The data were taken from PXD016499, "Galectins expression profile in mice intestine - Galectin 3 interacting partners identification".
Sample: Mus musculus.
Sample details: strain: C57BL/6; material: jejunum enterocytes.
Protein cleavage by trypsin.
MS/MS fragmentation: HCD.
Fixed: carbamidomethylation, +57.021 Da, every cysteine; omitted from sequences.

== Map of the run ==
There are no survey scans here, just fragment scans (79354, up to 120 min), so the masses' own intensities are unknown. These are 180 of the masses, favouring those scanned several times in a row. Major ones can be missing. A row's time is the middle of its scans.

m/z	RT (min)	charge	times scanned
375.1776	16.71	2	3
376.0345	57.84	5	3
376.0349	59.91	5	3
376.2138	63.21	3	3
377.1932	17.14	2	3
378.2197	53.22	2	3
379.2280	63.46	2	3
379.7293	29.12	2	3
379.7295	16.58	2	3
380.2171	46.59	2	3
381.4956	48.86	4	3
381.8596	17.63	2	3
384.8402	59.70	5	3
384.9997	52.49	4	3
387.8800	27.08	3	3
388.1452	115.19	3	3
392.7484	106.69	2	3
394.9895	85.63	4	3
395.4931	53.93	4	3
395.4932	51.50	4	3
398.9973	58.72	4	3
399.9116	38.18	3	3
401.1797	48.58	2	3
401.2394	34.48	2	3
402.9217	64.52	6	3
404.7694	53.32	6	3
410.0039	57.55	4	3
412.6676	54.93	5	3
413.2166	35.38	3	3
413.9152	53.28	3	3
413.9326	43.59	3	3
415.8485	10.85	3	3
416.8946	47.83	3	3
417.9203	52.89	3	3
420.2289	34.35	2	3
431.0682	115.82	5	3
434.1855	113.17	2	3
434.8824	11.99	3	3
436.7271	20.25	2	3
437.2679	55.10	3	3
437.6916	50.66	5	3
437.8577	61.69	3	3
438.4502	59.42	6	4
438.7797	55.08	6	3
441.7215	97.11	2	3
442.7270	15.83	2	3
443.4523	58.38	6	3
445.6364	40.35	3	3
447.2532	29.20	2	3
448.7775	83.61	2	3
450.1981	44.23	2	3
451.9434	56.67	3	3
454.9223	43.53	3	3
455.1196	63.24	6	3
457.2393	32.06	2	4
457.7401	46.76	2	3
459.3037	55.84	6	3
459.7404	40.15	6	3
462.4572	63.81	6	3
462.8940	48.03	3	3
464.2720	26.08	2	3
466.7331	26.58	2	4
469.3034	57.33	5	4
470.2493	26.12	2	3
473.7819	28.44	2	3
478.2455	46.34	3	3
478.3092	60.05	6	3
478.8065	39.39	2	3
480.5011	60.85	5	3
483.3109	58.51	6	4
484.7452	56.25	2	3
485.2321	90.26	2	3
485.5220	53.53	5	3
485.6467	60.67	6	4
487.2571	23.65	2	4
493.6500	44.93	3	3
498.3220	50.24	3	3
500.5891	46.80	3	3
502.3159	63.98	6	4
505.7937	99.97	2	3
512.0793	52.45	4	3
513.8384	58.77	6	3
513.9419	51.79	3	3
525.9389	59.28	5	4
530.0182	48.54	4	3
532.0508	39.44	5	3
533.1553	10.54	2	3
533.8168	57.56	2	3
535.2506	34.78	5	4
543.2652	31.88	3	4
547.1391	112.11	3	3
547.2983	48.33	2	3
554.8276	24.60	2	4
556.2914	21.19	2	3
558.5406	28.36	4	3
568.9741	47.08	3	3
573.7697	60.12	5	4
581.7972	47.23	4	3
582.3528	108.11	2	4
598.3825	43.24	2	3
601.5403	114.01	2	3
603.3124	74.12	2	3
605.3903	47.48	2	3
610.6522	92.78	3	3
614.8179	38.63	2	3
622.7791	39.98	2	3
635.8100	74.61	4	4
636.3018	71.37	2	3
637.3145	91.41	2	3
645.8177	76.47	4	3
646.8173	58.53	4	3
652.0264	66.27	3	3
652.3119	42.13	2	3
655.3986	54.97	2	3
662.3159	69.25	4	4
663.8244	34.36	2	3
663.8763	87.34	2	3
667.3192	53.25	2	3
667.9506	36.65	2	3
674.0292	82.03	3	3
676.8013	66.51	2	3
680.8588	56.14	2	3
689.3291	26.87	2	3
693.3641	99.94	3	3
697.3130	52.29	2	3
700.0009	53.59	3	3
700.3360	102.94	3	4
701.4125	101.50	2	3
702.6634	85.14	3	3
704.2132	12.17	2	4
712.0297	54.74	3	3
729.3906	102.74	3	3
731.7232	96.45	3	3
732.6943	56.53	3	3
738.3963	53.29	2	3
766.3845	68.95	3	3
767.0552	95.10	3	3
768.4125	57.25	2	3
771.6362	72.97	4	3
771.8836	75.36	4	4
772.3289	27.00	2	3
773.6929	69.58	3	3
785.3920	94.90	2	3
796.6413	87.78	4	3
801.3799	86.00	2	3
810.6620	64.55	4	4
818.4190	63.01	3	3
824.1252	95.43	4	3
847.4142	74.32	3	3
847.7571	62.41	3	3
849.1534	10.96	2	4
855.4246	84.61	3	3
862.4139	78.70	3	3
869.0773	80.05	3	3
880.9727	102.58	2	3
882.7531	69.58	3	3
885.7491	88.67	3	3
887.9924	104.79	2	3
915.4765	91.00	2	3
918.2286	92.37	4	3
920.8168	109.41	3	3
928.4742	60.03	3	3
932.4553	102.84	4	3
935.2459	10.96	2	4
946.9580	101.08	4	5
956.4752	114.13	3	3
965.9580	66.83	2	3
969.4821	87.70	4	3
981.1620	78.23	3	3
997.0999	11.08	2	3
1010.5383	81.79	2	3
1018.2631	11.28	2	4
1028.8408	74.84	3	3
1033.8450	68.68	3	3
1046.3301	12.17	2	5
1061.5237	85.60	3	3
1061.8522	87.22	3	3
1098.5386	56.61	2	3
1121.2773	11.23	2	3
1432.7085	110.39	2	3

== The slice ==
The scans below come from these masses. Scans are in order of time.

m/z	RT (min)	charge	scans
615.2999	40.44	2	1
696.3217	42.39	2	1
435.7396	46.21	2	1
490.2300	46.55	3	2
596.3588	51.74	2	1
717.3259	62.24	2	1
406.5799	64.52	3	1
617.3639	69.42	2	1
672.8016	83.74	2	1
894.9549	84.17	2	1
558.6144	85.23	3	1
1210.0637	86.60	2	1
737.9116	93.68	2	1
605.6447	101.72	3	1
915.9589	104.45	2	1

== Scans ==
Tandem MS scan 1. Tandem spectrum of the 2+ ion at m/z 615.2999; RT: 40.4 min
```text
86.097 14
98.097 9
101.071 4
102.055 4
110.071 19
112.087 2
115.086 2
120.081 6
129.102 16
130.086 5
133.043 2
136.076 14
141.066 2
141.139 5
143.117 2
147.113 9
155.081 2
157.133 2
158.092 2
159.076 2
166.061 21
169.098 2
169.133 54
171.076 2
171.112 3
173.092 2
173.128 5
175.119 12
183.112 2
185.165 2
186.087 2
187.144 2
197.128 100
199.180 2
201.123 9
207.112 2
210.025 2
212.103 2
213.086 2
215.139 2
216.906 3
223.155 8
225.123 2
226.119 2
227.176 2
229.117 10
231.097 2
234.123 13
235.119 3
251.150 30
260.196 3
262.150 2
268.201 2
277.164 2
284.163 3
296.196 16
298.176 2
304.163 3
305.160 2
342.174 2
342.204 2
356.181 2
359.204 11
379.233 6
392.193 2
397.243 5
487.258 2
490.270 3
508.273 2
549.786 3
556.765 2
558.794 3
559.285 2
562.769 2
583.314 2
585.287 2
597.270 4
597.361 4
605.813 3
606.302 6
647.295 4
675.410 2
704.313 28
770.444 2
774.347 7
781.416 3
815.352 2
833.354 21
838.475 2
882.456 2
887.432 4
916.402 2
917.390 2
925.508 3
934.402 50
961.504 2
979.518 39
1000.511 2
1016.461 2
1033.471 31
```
Annotation: 175.119 is y1 +R, 262.150 is y2 +S, 359.204 is y3 +P, 487.258 is y4 +Q, 647.295 is y5 +C, 704.313 is y6 +G, 833.354 is y7 +E, 934.402 is y8 +T, 1033.471 is y9 +V, 197.128 is b2 +(+26.02)-VA, 296.196 is b3 +V, 397.243 is b4 +T, 158.092 is y1-NH3, 342.174 is y3-NH3, 815.352 is y7-H2O, 379.233 is b4-H2O, 508.273 is b5-H2O, 98.097 is a1, 169.133 is a2, 268.201 is a3, 143.117 is internal-AV-CO, 171.112 is internal-AV, 173.128 is internal-VT-CO, 183.112 is internal-VT-H2O, 201.123 is internal-VT, 213.086 is internal-TE-H2O, 226.119 is internal-QP, 231.097 is internal-TE, 101.071 is immonium Q, 102.055 is immonium E, 112.087 is immonium R-NH3, 133.043 is immonium C(cam)
Suggested sequence: (+26.02)-VAVTEGCQPSR
Conf.: 85%

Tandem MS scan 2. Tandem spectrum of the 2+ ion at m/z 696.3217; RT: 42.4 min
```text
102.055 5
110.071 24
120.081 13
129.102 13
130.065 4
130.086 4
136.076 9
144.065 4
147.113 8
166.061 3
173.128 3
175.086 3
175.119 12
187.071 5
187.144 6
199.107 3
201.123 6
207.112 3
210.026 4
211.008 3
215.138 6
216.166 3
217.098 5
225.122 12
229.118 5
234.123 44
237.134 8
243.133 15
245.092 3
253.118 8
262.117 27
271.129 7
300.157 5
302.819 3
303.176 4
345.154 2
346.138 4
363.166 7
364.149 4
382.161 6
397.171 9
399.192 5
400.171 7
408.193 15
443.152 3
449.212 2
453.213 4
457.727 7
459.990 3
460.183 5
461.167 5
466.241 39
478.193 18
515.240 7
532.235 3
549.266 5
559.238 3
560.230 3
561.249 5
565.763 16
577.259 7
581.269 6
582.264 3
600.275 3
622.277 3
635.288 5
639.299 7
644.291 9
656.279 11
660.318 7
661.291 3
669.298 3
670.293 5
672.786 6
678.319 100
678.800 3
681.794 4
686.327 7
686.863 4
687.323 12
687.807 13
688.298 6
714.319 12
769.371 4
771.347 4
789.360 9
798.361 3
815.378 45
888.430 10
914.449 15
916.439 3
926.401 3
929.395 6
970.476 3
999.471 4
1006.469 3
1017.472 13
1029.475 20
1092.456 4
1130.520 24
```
Annotation: 175.119 is y1 +R, 303.176 is y3 +GA, 466.241 is y4 +Y, 581.269 is y5 +D, 678.319 is y6 +P, 815.378 is y7 +H, 408.193 is y7^2+, 914.449 is y8 +V, 457.727 is y8^2+, 1029.475 is y9 +D, 515.240 is y9^2+, 1130.520 is y10 +T, 565.763 is y10^2+, 639.299 is y11^2+ +F, 262.117 is b2 +NF, 363.166 is b3 +T, 478.193 is b4 +D, 577.259 is b5 +V, 714.319 is b6 +H, 926.401 is b8 +PD, 449.212 is y4-NH3, 661.291 is y6-NH3, 399.192 is y7-H2O^2+, 245.092 is b2-NH3, 345.154 is b3-H2O, 346.138 is b3-NH3, 460.183 is b4-H2O, 461.167 is b4-NH3, 560.230 is b5-NH3, 234.123 is a2, 549.266 is a5, 686.327 is a6, 687.807 is prec-NH3^2+, 237.134 is internal-VH, 364.149 is internal-FTD, 110.071 is immonium H, 120.081 is immonium F, 136.076 is immonium Y
Suggested sequence: NFTDVHPDYGAR
Conf.: 99%

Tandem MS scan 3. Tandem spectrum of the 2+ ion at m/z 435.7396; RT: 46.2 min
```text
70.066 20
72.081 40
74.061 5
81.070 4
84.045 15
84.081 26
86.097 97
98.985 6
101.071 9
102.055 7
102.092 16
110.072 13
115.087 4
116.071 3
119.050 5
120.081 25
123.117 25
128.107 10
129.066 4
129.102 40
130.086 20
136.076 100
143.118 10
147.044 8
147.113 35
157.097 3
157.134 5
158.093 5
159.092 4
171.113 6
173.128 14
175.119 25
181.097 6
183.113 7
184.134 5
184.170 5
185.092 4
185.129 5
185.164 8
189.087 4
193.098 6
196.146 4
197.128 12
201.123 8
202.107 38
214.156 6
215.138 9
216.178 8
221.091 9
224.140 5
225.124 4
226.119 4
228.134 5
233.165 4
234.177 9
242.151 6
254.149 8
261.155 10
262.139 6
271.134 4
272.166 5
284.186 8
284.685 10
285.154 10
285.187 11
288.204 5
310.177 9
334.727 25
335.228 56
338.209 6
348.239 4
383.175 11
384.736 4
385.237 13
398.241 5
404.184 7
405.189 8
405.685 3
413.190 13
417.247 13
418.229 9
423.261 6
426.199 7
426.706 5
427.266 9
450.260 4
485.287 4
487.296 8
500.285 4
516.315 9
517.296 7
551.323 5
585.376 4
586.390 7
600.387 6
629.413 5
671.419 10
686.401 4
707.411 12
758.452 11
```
Annotation: 147.113 is y1 +K, 310.177 is y2 +Y, 423.261 is y3 +L, 551.323 is y4 +Q, 707.411 is y6 +GV, 221.091 is b2 +YG, 129.102 is y1-H2O, 130.086 is y1-NH3, 193.098 is a2, 398.241 is internal-GVQL, 72.081 is immonium V, 84.045 is immonium Q-NH3, 84.081 is immonium K-NH3, 86.097 is immonium L/I, 101.071 is immonium Q, 136.076 is immonium Y
Suggested sequence: YGVQLYK
Conf.: 99%

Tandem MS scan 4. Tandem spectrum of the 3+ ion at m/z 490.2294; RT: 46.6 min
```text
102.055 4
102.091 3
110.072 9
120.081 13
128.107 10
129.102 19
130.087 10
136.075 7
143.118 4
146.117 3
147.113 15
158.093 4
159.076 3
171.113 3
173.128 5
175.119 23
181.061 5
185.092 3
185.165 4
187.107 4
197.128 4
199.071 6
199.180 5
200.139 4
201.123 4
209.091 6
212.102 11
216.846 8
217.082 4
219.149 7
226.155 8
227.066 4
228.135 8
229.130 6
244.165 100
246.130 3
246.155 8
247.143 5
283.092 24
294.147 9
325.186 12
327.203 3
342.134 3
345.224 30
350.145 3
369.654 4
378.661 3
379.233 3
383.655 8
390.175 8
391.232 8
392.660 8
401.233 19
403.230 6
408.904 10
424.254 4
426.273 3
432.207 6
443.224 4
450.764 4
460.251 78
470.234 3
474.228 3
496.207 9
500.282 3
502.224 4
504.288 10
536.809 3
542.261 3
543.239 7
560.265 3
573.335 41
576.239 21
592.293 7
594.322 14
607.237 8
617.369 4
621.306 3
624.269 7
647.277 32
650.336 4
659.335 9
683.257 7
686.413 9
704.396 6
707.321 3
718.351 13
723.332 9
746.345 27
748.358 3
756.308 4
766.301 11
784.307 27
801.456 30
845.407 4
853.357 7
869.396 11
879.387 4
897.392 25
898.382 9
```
Annotation: 147.113 is y1 +K, 294.147 is y2 +M(+15.99), 496.207 is y4 +SD, 624.269 is y5 +Q, 723.332 is y6 +V, 576.239 is b4, 647.277 is b5 +A, 746.345 is b6 +V, 845.407 is b7 +V, 129.102 is y1-H2O, 130.087 is y1-NH3, 432.207 is y4-CH4SO, 560.265 is y5-CH4SO, 607.237 is y5-NH3, 659.335 is y6-CH4SO, 718.351 is a6, 120.081 is immonium F
Suggested sequence: (+42.01)-RFDDAVVQSDM(+15.99)K
Conf.: 75%

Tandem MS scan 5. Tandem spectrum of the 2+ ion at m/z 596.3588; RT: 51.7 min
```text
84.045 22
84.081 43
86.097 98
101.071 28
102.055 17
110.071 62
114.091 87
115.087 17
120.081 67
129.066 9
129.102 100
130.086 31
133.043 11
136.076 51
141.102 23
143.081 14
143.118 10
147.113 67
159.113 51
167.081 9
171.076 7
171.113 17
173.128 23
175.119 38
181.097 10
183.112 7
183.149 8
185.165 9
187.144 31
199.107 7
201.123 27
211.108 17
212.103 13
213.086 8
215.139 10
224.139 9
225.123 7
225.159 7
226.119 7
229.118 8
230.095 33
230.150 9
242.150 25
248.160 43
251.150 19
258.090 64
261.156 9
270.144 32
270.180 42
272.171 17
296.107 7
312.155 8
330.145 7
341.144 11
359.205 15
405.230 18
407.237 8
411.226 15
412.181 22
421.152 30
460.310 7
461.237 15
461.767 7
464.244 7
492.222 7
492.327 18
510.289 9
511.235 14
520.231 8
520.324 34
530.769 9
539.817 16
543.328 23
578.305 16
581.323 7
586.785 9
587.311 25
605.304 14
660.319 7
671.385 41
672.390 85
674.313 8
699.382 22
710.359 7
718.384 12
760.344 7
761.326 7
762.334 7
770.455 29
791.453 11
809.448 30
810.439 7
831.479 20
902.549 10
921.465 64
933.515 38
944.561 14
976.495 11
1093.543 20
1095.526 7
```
Annotation: 147.113 is y1 +K, 248.160 is y2 +T, 460.310 is y4 +VI, 672.390 is y6 +PD, 809.448 is y7 +H, 405.230 is y7^2+, 461.767 is y8^2+ +L, 539.817 is y10^2+ +GV, 171.113 is b2 +LG, 270.180 is b3 +V, 520.324 is b5 +LH, 831.479 is b8 +PDV, 944.561 is b9 +I, 129.102 is y1-H2O, 130.086 is y1-NH3, 230.150 is y2-H2O, 791.453 is y7-H2O, 407.237 is b8-H2O^2+, 143.118 is a2, 492.327 is a5, 312.155 is internal-PDV, 84.081 is immonium K-NH3, 86.097 is immonium L/I, 110.071 is immonium H
Suggested sequence: LGVLHPDVITK
Conf.: 99%

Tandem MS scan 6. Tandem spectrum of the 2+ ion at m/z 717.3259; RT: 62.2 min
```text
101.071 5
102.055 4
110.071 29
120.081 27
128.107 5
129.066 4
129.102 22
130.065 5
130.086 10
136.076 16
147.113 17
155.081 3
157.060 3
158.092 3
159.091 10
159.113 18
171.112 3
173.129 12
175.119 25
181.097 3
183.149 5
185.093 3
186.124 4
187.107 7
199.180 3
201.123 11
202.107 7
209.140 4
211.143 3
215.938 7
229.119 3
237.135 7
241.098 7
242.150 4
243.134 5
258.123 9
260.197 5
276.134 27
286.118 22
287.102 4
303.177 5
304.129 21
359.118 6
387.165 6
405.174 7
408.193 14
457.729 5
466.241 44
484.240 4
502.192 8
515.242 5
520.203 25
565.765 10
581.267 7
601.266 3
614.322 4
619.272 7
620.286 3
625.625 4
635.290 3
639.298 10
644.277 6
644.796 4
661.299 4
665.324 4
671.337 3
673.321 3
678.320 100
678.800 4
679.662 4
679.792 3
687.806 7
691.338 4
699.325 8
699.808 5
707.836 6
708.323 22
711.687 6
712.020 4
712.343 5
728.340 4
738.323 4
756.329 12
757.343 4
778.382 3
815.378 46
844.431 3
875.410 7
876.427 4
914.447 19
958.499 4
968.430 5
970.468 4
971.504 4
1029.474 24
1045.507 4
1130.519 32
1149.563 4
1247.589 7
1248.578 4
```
Relative to scan 2, this peptide measures about 42.01 Da heavier. Recurring here: that scan's y7^2+, y8, y8^2+, y9, y9^2+, y10, y10^2+ and y11^2+. Shifted by that mass: that scan's b2 to 304.129, b3 to 405.174, b4 to 520.203, b5 to 619.272, b6 to 756.329.
Annotation: 175.119 is y1 +R, 303.177 is y3 +GA, 466.241 is y4 +Y, 581.267 is y5 +D, 678.320 is y6 +P, 815.378 is y7 +H, 408.193 is y7^2+, 914.447 is y8 +V, 457.729 is y8^2+, 1029.474 is y9 +D, 515.242 is y9^2+, 1130.519 is y10 +T, 565.765 is y10^2+, 639.298 is y11^2+ +F, 157.060 is b1 +(+42.01)-N, 304.129 is b2 +F, 405.174 is b3 +T, 520.203 is b4 +D, 619.272 is b5 +V, 756.329 is b6 +H, 158.092 is y1-NH3, 661.299 is y6-NH3, 286.118 is b2-H2O, 287.102 is b2-NH3, 387.165 is b3-H2O, 502.192 is b4-H2O, 601.266 is b5-H2O, 738.323 is b6-H2O, 129.066 is a1, 276.134 is a2, 728.340 is a6, 708.323 is prec-H2O^2+, 209.140 is internal-VH-CO, 237.135 is internal-VH, 110.071 is immonium H, 120.081 is immonium F, 136.076 is immonium Y
Suggested sequence: (+42.01)-NFTDVHPDYGAR
Conf.: 85%

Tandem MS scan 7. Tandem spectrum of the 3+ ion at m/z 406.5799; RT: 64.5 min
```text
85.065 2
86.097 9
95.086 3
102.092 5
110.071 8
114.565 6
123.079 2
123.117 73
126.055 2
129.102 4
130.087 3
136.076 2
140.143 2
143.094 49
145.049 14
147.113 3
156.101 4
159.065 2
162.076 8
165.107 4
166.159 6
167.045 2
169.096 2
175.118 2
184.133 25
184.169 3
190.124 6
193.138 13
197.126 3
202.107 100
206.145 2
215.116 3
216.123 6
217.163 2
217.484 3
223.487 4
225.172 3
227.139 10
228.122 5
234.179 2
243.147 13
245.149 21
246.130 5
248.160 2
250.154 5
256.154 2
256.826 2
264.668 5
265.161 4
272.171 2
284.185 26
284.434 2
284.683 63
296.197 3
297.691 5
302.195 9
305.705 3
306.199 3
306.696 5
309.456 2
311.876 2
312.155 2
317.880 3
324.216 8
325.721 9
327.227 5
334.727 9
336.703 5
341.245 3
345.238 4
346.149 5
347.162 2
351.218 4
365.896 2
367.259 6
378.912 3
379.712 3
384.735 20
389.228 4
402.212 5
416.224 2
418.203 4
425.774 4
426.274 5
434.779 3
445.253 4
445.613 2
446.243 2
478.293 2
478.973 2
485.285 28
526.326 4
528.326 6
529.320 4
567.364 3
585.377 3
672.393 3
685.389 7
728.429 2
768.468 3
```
Annotation: no assignments
Suggested sequence: no confident match

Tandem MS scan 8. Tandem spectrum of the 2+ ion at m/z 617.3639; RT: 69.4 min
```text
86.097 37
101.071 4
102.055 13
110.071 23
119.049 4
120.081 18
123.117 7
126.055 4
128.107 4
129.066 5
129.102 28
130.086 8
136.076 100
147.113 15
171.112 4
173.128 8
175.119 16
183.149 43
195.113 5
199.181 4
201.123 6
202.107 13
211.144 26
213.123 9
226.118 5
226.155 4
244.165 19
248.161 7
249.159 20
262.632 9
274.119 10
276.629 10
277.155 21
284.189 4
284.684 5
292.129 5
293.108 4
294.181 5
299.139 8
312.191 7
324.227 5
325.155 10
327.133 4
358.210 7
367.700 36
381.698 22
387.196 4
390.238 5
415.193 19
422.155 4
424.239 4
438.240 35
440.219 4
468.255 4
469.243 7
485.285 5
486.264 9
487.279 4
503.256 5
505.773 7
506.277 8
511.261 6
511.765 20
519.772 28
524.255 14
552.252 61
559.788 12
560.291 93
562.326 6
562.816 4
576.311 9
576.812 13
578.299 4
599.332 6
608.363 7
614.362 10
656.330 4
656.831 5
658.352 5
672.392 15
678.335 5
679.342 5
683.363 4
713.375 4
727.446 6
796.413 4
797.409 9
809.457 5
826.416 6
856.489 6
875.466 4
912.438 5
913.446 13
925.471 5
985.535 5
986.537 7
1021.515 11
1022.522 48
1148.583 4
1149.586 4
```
Annotation: 147.113 is y1 +K, 248.161 is y2 +T, 672.392 is y6, 809.457 is y7 +H, 213.123 is b2 +(+42.01)-LG, 312.191 is b3 +V, 129.102 is y1-H2O, 130.086 is y1-NH3, 195.113 is b2-H2O, 294.181 is b3-H2O, 128.107 is a1, 608.363 is prec-H2O^2+, 86.097 is immonium L/I, 110.071 is immonium H
Suggested sequence: (+42.01)-LGVLHPDVITK
Conf.: 30%

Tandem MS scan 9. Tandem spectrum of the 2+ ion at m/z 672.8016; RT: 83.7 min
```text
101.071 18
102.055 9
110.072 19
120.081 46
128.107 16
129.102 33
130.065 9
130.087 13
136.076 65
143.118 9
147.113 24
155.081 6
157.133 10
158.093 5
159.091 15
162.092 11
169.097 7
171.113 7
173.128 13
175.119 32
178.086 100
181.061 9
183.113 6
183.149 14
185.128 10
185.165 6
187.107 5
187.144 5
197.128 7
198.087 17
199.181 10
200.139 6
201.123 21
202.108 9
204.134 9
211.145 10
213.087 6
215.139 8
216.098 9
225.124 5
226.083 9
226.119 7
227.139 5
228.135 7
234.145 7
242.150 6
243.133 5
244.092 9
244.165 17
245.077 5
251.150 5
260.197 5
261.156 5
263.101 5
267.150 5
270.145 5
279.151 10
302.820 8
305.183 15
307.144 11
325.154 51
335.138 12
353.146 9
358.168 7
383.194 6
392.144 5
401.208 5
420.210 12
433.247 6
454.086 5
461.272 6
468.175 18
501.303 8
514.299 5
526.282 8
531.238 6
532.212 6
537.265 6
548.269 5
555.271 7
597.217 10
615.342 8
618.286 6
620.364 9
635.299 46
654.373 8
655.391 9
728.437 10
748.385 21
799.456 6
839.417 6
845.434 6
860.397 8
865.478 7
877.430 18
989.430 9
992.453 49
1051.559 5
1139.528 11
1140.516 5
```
Annotation: 147.113 is y1 +K, 204.134 is y2 +G, 305.183 is y3 +T, 420.210 is y4 +D, 548.269 is y5 +Q, 635.299 is y6 +S, 748.385 is y7 +I, 877.430 is y8 +E, 992.453 is y9 +D, 1139.528 is y10 +F, 353.146 is b2 +(+42.01)-YF, 468.175 is b3 +D, 597.217 is b4 +E, 129.102 is y1-H2O, 130.087 is y1-NH3, 187.107 is y2-NH3, 531.238 is y5-NH3, 860.397 is y8-NH3, 335.138 is b2-H2O, 178.086 is a1, 325.154 is a2, 173.128 is internal-IS-CO, 183.113 is internal-IS-H2O, 198.087 is internal-SQ-H2O, 201.123 is internal-IS, 215.139 is internal-EI-CO, 216.098 is internal-SQ, 225.124 is internal-EI-H2O, 243.133 is internal-EI, 244.092 is internal-QD, 245.077 is internal-DE, 263.101 is internal-FD, 392.144 is internal-FDE, 101.071 is immonium Q, 102.055 is immonium E, 120.081 is immonium F, 136.076 is immonium Y
Suggested sequence: (+42.01)-YFDEISQDTGK
Conf.: 85%

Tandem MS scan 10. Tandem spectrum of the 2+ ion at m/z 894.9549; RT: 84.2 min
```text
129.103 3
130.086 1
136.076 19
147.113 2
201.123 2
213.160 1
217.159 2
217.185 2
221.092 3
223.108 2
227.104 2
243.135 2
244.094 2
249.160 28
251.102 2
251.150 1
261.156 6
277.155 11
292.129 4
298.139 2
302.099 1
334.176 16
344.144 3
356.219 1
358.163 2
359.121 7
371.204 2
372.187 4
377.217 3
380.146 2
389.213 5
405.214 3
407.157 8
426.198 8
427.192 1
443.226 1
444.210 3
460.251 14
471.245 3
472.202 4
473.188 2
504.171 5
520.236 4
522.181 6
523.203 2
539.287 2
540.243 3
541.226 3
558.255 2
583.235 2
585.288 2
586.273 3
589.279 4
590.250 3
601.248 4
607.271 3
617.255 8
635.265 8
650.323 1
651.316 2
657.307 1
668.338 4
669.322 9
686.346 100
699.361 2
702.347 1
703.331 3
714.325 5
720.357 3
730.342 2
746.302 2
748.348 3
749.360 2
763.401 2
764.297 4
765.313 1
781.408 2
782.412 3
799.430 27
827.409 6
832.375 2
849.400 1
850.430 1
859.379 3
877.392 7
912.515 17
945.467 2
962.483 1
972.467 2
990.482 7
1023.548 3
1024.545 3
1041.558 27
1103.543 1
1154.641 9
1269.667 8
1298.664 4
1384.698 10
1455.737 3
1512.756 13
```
Annotation: 147.113 is y1 +K, 261.156 is y2 +N, 389.213 is y3 +Q, 460.251 is y4 +A, 686.346 is y6 +PE, 799.430 is y7 +L, 912.515 is y8 +L, 1041.558 is y9 +E, 1154.641 is y10 +I, 1269.667 is y11 +D, 1384.698 is y12 +D, 1455.737 is y13 +A, 1512.756 is y14 +G, 277.155 is b2 +IY, 334.176 is b3 +G, 405.214 is b4 +A, 520.236 is b5 +D, 635.265 is b6 +D, 748.348 is b7 +I, 877.392 is b8 +E, 990.482 is b9 +L, 129.103 is y1-H2O, 130.086 is y1-NH3, 371.204 is y3-H2O, 372.187 is y3-NH3, 443.226 is y4-NH3, 668.338 is y6-H2O, 669.322 is y6-NH3, 782.412 is y7-NH3, 1023.548 is y9-H2O, 617.255 is b6-H2O, 730.342 is b7-H2O, 859.379 is b8-H2O, 972.467 is b9-H2O, 249.160 is a2, 377.217 is a4, 607.271 is a6, 720.357 is a7, 849.400 is a8, 962.483 is a9, 221.092 is internal-YG, 227.104 is internal-PE, 243.135 is internal-IE, 244.094 is internal-GAD, 292.129 is internal-YGA, 298.139 is internal-PEA, 302.099 is internal-ADD, 344.144 is internal-DDI, 356.219 is internal-IEL, 358.163 is internal-DIE, 359.121 is internal-GADD, 407.157 is internal-YGAD, 426.198 is internal-PEAQ, 471.245 is internal-DIEL, 473.188 is internal-DDIE, 540.243 is internal-PEAQN, 136.076 is immonium Y, 1024.545 is y9-H2O isotope
Suggested sequence: IYGADDIELLPEAQNK
Conf.: 99%

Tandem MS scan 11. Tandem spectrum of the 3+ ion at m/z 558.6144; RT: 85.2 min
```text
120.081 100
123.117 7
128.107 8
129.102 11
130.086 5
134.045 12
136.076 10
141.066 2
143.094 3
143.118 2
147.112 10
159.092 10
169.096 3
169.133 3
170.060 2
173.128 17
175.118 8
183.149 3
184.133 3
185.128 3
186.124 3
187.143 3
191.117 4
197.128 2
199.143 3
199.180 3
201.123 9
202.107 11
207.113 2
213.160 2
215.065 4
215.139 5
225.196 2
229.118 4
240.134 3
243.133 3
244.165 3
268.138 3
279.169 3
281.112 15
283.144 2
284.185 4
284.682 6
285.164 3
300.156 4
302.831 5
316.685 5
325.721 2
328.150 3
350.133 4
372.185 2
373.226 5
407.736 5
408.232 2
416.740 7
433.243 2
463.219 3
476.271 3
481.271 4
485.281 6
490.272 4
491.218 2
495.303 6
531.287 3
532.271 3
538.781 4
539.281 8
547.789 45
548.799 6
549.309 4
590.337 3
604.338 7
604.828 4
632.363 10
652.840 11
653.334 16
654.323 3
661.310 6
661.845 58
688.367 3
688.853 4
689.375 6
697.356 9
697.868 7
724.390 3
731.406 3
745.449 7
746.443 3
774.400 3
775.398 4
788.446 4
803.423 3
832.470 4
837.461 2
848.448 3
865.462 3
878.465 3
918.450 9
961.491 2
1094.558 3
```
Annotation: 134.045 is y1 +D, 281.112 is y2 +F, 285.164 is b2 +QR, 495.303 is b4 +PI, 632.363 is b5 +H, 316.685 is b5^2+, 745.449 is b6 +L, 373.226 is b6^2+, 832.470 is b7 +S, 416.740 is b7^2+, 490.272 is b8^2+ +F, 1094.558 is b9 +D, 547.789 is b9^2+, 604.338 is b10^2+ +I, 661.845 is b11^2+ +D, 697.356 is b12^2+ +A, 268.138 is b2-NH3, 407.736 is b7-H2O^2+, 408.232 is b7-NH3^2+, 481.271 is b8-H2O^2+, 538.781 is b9-H2O^2+, 539.281 is b9-NH3^2+, 652.840 is b11-H2O^2+, 653.334 is b11-NH3^2+, 688.367 is b12-H2O^2+, 688.853 is b12-NH3^2+, 173.128 is internal-LS-CO, 201.123 is internal-LS, 229.118 is internal-DI, 300.156 is internal-IDA, 350.133 is internal-SFD, 463.219 is internal-LSFD, 120.081 is immonium F
Suggested sequence: QRPIHLSFDIDAFD
Conf.: 99%

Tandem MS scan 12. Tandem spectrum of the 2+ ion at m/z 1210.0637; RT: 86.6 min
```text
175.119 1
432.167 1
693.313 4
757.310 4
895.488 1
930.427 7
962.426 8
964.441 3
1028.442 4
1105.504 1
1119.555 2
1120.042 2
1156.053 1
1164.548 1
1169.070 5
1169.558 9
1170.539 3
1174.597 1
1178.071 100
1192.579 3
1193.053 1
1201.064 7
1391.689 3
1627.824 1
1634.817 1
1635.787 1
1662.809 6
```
Annotation: 175.119 is y1 +R, 757.310 is y6, 1028.442 is y8 +RD, 962.426 is y16^2+, 895.488 is b9, 1391.689 is b13, 1662.809 is b15 +RD, 693.313 is y6-CH4SO, 964.441 is y8-CH4SO, 930.427 is y16-CH4SO^2+, 1634.817 is a15, 1201.064 is prec-H2O^2+
Suggested sequence: LPIGDVATQYFADRDM(+15.99)FCAGR
Conf.: 90%

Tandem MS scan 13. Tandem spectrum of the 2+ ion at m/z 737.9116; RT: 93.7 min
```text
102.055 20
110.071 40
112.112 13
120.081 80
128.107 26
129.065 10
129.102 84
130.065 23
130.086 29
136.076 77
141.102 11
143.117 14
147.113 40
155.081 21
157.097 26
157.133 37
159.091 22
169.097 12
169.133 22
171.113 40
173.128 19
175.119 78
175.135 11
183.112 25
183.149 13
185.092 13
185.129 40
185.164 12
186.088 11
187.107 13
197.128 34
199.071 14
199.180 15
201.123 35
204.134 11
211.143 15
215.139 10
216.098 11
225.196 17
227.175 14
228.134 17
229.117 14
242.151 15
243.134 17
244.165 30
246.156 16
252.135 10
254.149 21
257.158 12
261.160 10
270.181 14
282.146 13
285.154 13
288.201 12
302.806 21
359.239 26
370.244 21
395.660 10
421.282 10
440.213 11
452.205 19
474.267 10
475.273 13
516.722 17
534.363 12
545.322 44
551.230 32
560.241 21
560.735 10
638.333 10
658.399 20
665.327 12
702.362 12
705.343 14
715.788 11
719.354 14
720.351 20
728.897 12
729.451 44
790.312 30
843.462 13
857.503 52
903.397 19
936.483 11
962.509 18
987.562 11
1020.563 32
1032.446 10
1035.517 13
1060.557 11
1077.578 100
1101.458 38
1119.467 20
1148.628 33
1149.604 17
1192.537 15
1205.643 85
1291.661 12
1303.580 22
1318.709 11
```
Annotation: 175.119 is y1 +R, 246.156 is y2 +A, 359.239 is y3 +L, 545.322 is y4 +W, 658.399 is y5 +L, 729.451 is y6 +A, 857.503 is y7 +Q, 1020.563 is y8 +Y, 1077.578 is y9 +G, 1148.628 is y10 +A, 1205.643 is y11 +G, 1318.709 is y12 +L, 157.097 is b2 +GV, 270.181 is b3 +L, 1060.557 is y9-NH3, 129.102 is a2, 728.897 is prec-H2O^2+, 186.088 is internal-GAG, 242.151 is internal-LGA, 136.076 is immonium Y, 159.091 is immonium W
Suggested sequence: GVLGAGYQALWLAR
Conf.: 99%

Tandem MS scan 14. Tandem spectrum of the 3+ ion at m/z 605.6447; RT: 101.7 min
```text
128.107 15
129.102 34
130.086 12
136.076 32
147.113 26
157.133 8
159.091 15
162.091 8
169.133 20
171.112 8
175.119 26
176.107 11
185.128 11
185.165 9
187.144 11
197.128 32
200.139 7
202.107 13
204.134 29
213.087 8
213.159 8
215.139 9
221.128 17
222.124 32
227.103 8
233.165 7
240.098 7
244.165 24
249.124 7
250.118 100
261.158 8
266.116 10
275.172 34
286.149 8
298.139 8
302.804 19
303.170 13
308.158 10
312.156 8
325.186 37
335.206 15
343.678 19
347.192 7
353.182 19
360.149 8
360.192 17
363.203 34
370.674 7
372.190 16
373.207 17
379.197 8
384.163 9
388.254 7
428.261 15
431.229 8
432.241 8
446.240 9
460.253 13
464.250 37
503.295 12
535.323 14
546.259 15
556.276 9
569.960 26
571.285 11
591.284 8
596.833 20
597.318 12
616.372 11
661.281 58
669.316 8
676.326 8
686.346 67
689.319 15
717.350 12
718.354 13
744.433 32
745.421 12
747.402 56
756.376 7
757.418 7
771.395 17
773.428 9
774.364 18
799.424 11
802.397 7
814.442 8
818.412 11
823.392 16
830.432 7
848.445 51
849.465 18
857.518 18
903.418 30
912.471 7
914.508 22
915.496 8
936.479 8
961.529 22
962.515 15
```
Against scan 10, the neutral mass is about 26.02 Da heavier. Shared peaks include scan 10's y1, y2, y4, y6 and y7. Shifted by that mass: that scan's b2 to 303.170, b3 to 360.192, b4 to 431.229, b5 to 546.259, b6 to 661.281.
Annotation: 147.113 is y1 +K, 261.158 is y2 +N, 460.253 is y4 +AQ, 686.346 is y6 +PE, 343.678 is y6^2+, 799.424 is y7 +L, 303.170 is b2 +(+26.02)-IY, 360.192 is b3 +G, 431.229 is b4 +A, 546.259 is b5 +D, 661.281 is b6 +D, 774.364 is b7 +I, 903.418 is b8 +E, 129.102 is y1-H2O, 130.086 is y1-NH3, 372.190 is y3-NH3, 571.285 is y5-H2O, 286.149 is y5-H2O^2+, 669.316 is y6-NH3, 275.172 is a2, 298.139 is internal-PEA, 136.076 is immonium Y
Suggested sequence: (+26.02)-IYGADDIELLPEAQNK
Conf.: 90%

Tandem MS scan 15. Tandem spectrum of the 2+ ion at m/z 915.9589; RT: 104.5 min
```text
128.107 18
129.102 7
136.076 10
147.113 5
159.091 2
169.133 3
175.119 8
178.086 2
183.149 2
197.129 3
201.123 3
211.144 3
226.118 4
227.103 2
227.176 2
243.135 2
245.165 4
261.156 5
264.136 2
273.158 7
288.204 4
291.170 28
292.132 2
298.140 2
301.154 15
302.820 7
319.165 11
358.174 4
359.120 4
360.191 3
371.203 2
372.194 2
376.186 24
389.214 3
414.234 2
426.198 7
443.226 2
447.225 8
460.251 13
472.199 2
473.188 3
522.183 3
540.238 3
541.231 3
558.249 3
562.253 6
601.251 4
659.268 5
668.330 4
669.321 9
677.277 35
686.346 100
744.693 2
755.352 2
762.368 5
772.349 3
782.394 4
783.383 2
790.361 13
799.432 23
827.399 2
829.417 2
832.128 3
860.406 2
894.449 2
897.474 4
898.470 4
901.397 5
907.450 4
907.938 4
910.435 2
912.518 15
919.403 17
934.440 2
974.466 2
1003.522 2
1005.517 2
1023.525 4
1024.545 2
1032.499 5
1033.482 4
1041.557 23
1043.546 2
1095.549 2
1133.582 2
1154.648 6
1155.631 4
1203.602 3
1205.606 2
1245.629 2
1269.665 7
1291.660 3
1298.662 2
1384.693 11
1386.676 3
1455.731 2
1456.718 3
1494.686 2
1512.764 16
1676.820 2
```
Compared with scan 10, this peptide measures about 42.01 Da heavier. Recurring here: scan 10's y7, y8, y9, y10, y11, y12, y13 and y14. Shifted by that mass: scan 10's b2 to 319.165, b3 to 376.186, b4 to 447.225, b5 to 562.253, b6 to 677.277.
Annotation: 147.113 is y1 +K, 261.156 is y2 +N, 389.214 is y3 +Q, 460.251 is y4 +A, 686.346 is y6 +PE, 799.432 is y7 +L, 912.518 is y8 +L, 1041.557 is y9 +E, 1154.648 is y10 +I, 1269.665 is y11 +D, 1384.693 is y12 +D, 1455.731 is y13 +A, 1512.764 is y14 +G, 319.165 is b2 +(+42.01)-IY, 376.186 is b3 +G, 447.225 is b4 +A, 562.253 is b5 +D, 677.277 is b6 +D, 790.361 is b7 +I, 919.403 is b8 +E, 129.102 is y1-H2O, 371.203 is y3-H2O, 443.226 is y4-NH3, 668.330 is y6-H2O, 669.321 is y6-NH3, 301.154 is b2-H2O, 358.174 is b3-H2O, 659.268 is b6-H2O, 772.349 is b7-H2O, 901.397 is b8-H2O, 128.107 is a1, 291.170 is a2, 762.368 is a7, 907.450 is prec-NH3^2+, 183.149 is internal-LP-CO, 211.144 is internal-LP, 227.103 is internal-PE, 227.176 is internal-LL, 243.135 is internal-IE, 298.140 is internal-PEA, 359.120 is internal-GADD, 426.198 is internal-PEAQ, 473.188 is internal-DDIE, 540.238 is internal-PEAQN, 136.076 is immonium Y
Suggested sequence: (+42.01)-IYGADDIELLPEAQNK
Conf.: 85%

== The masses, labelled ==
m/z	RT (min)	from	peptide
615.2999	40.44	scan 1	(+26.02)-VAVTEGCQPSR
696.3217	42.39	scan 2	NFTDVHPDYGAR
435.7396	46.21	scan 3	YGVQLYK
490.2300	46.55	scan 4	(+42.01)-RFDDAVVQSDM(+15.99)K (uncertain)
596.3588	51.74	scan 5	LGVLHPDVITK
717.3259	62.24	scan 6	(+42.01)-NFTDVHPDYGAR
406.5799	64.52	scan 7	unknown
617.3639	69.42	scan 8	(+42.01)-LGVLHPDVITK (only a guess)
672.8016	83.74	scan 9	(+42.01)-YFDEISQDTGK
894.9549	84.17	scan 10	IYGADDIELLPEAQNK
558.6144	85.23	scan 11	QRPIHLSFDIDAFD
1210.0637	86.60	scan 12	LPIGDVATQYFADRDM(+15.99)FCAGR
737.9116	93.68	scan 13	GVLGAGYQALWLAR
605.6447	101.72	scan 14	(+26.02)-IYGADDIELLPEAQNK
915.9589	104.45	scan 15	(+42.01)-IYGADDIELLPEAQNK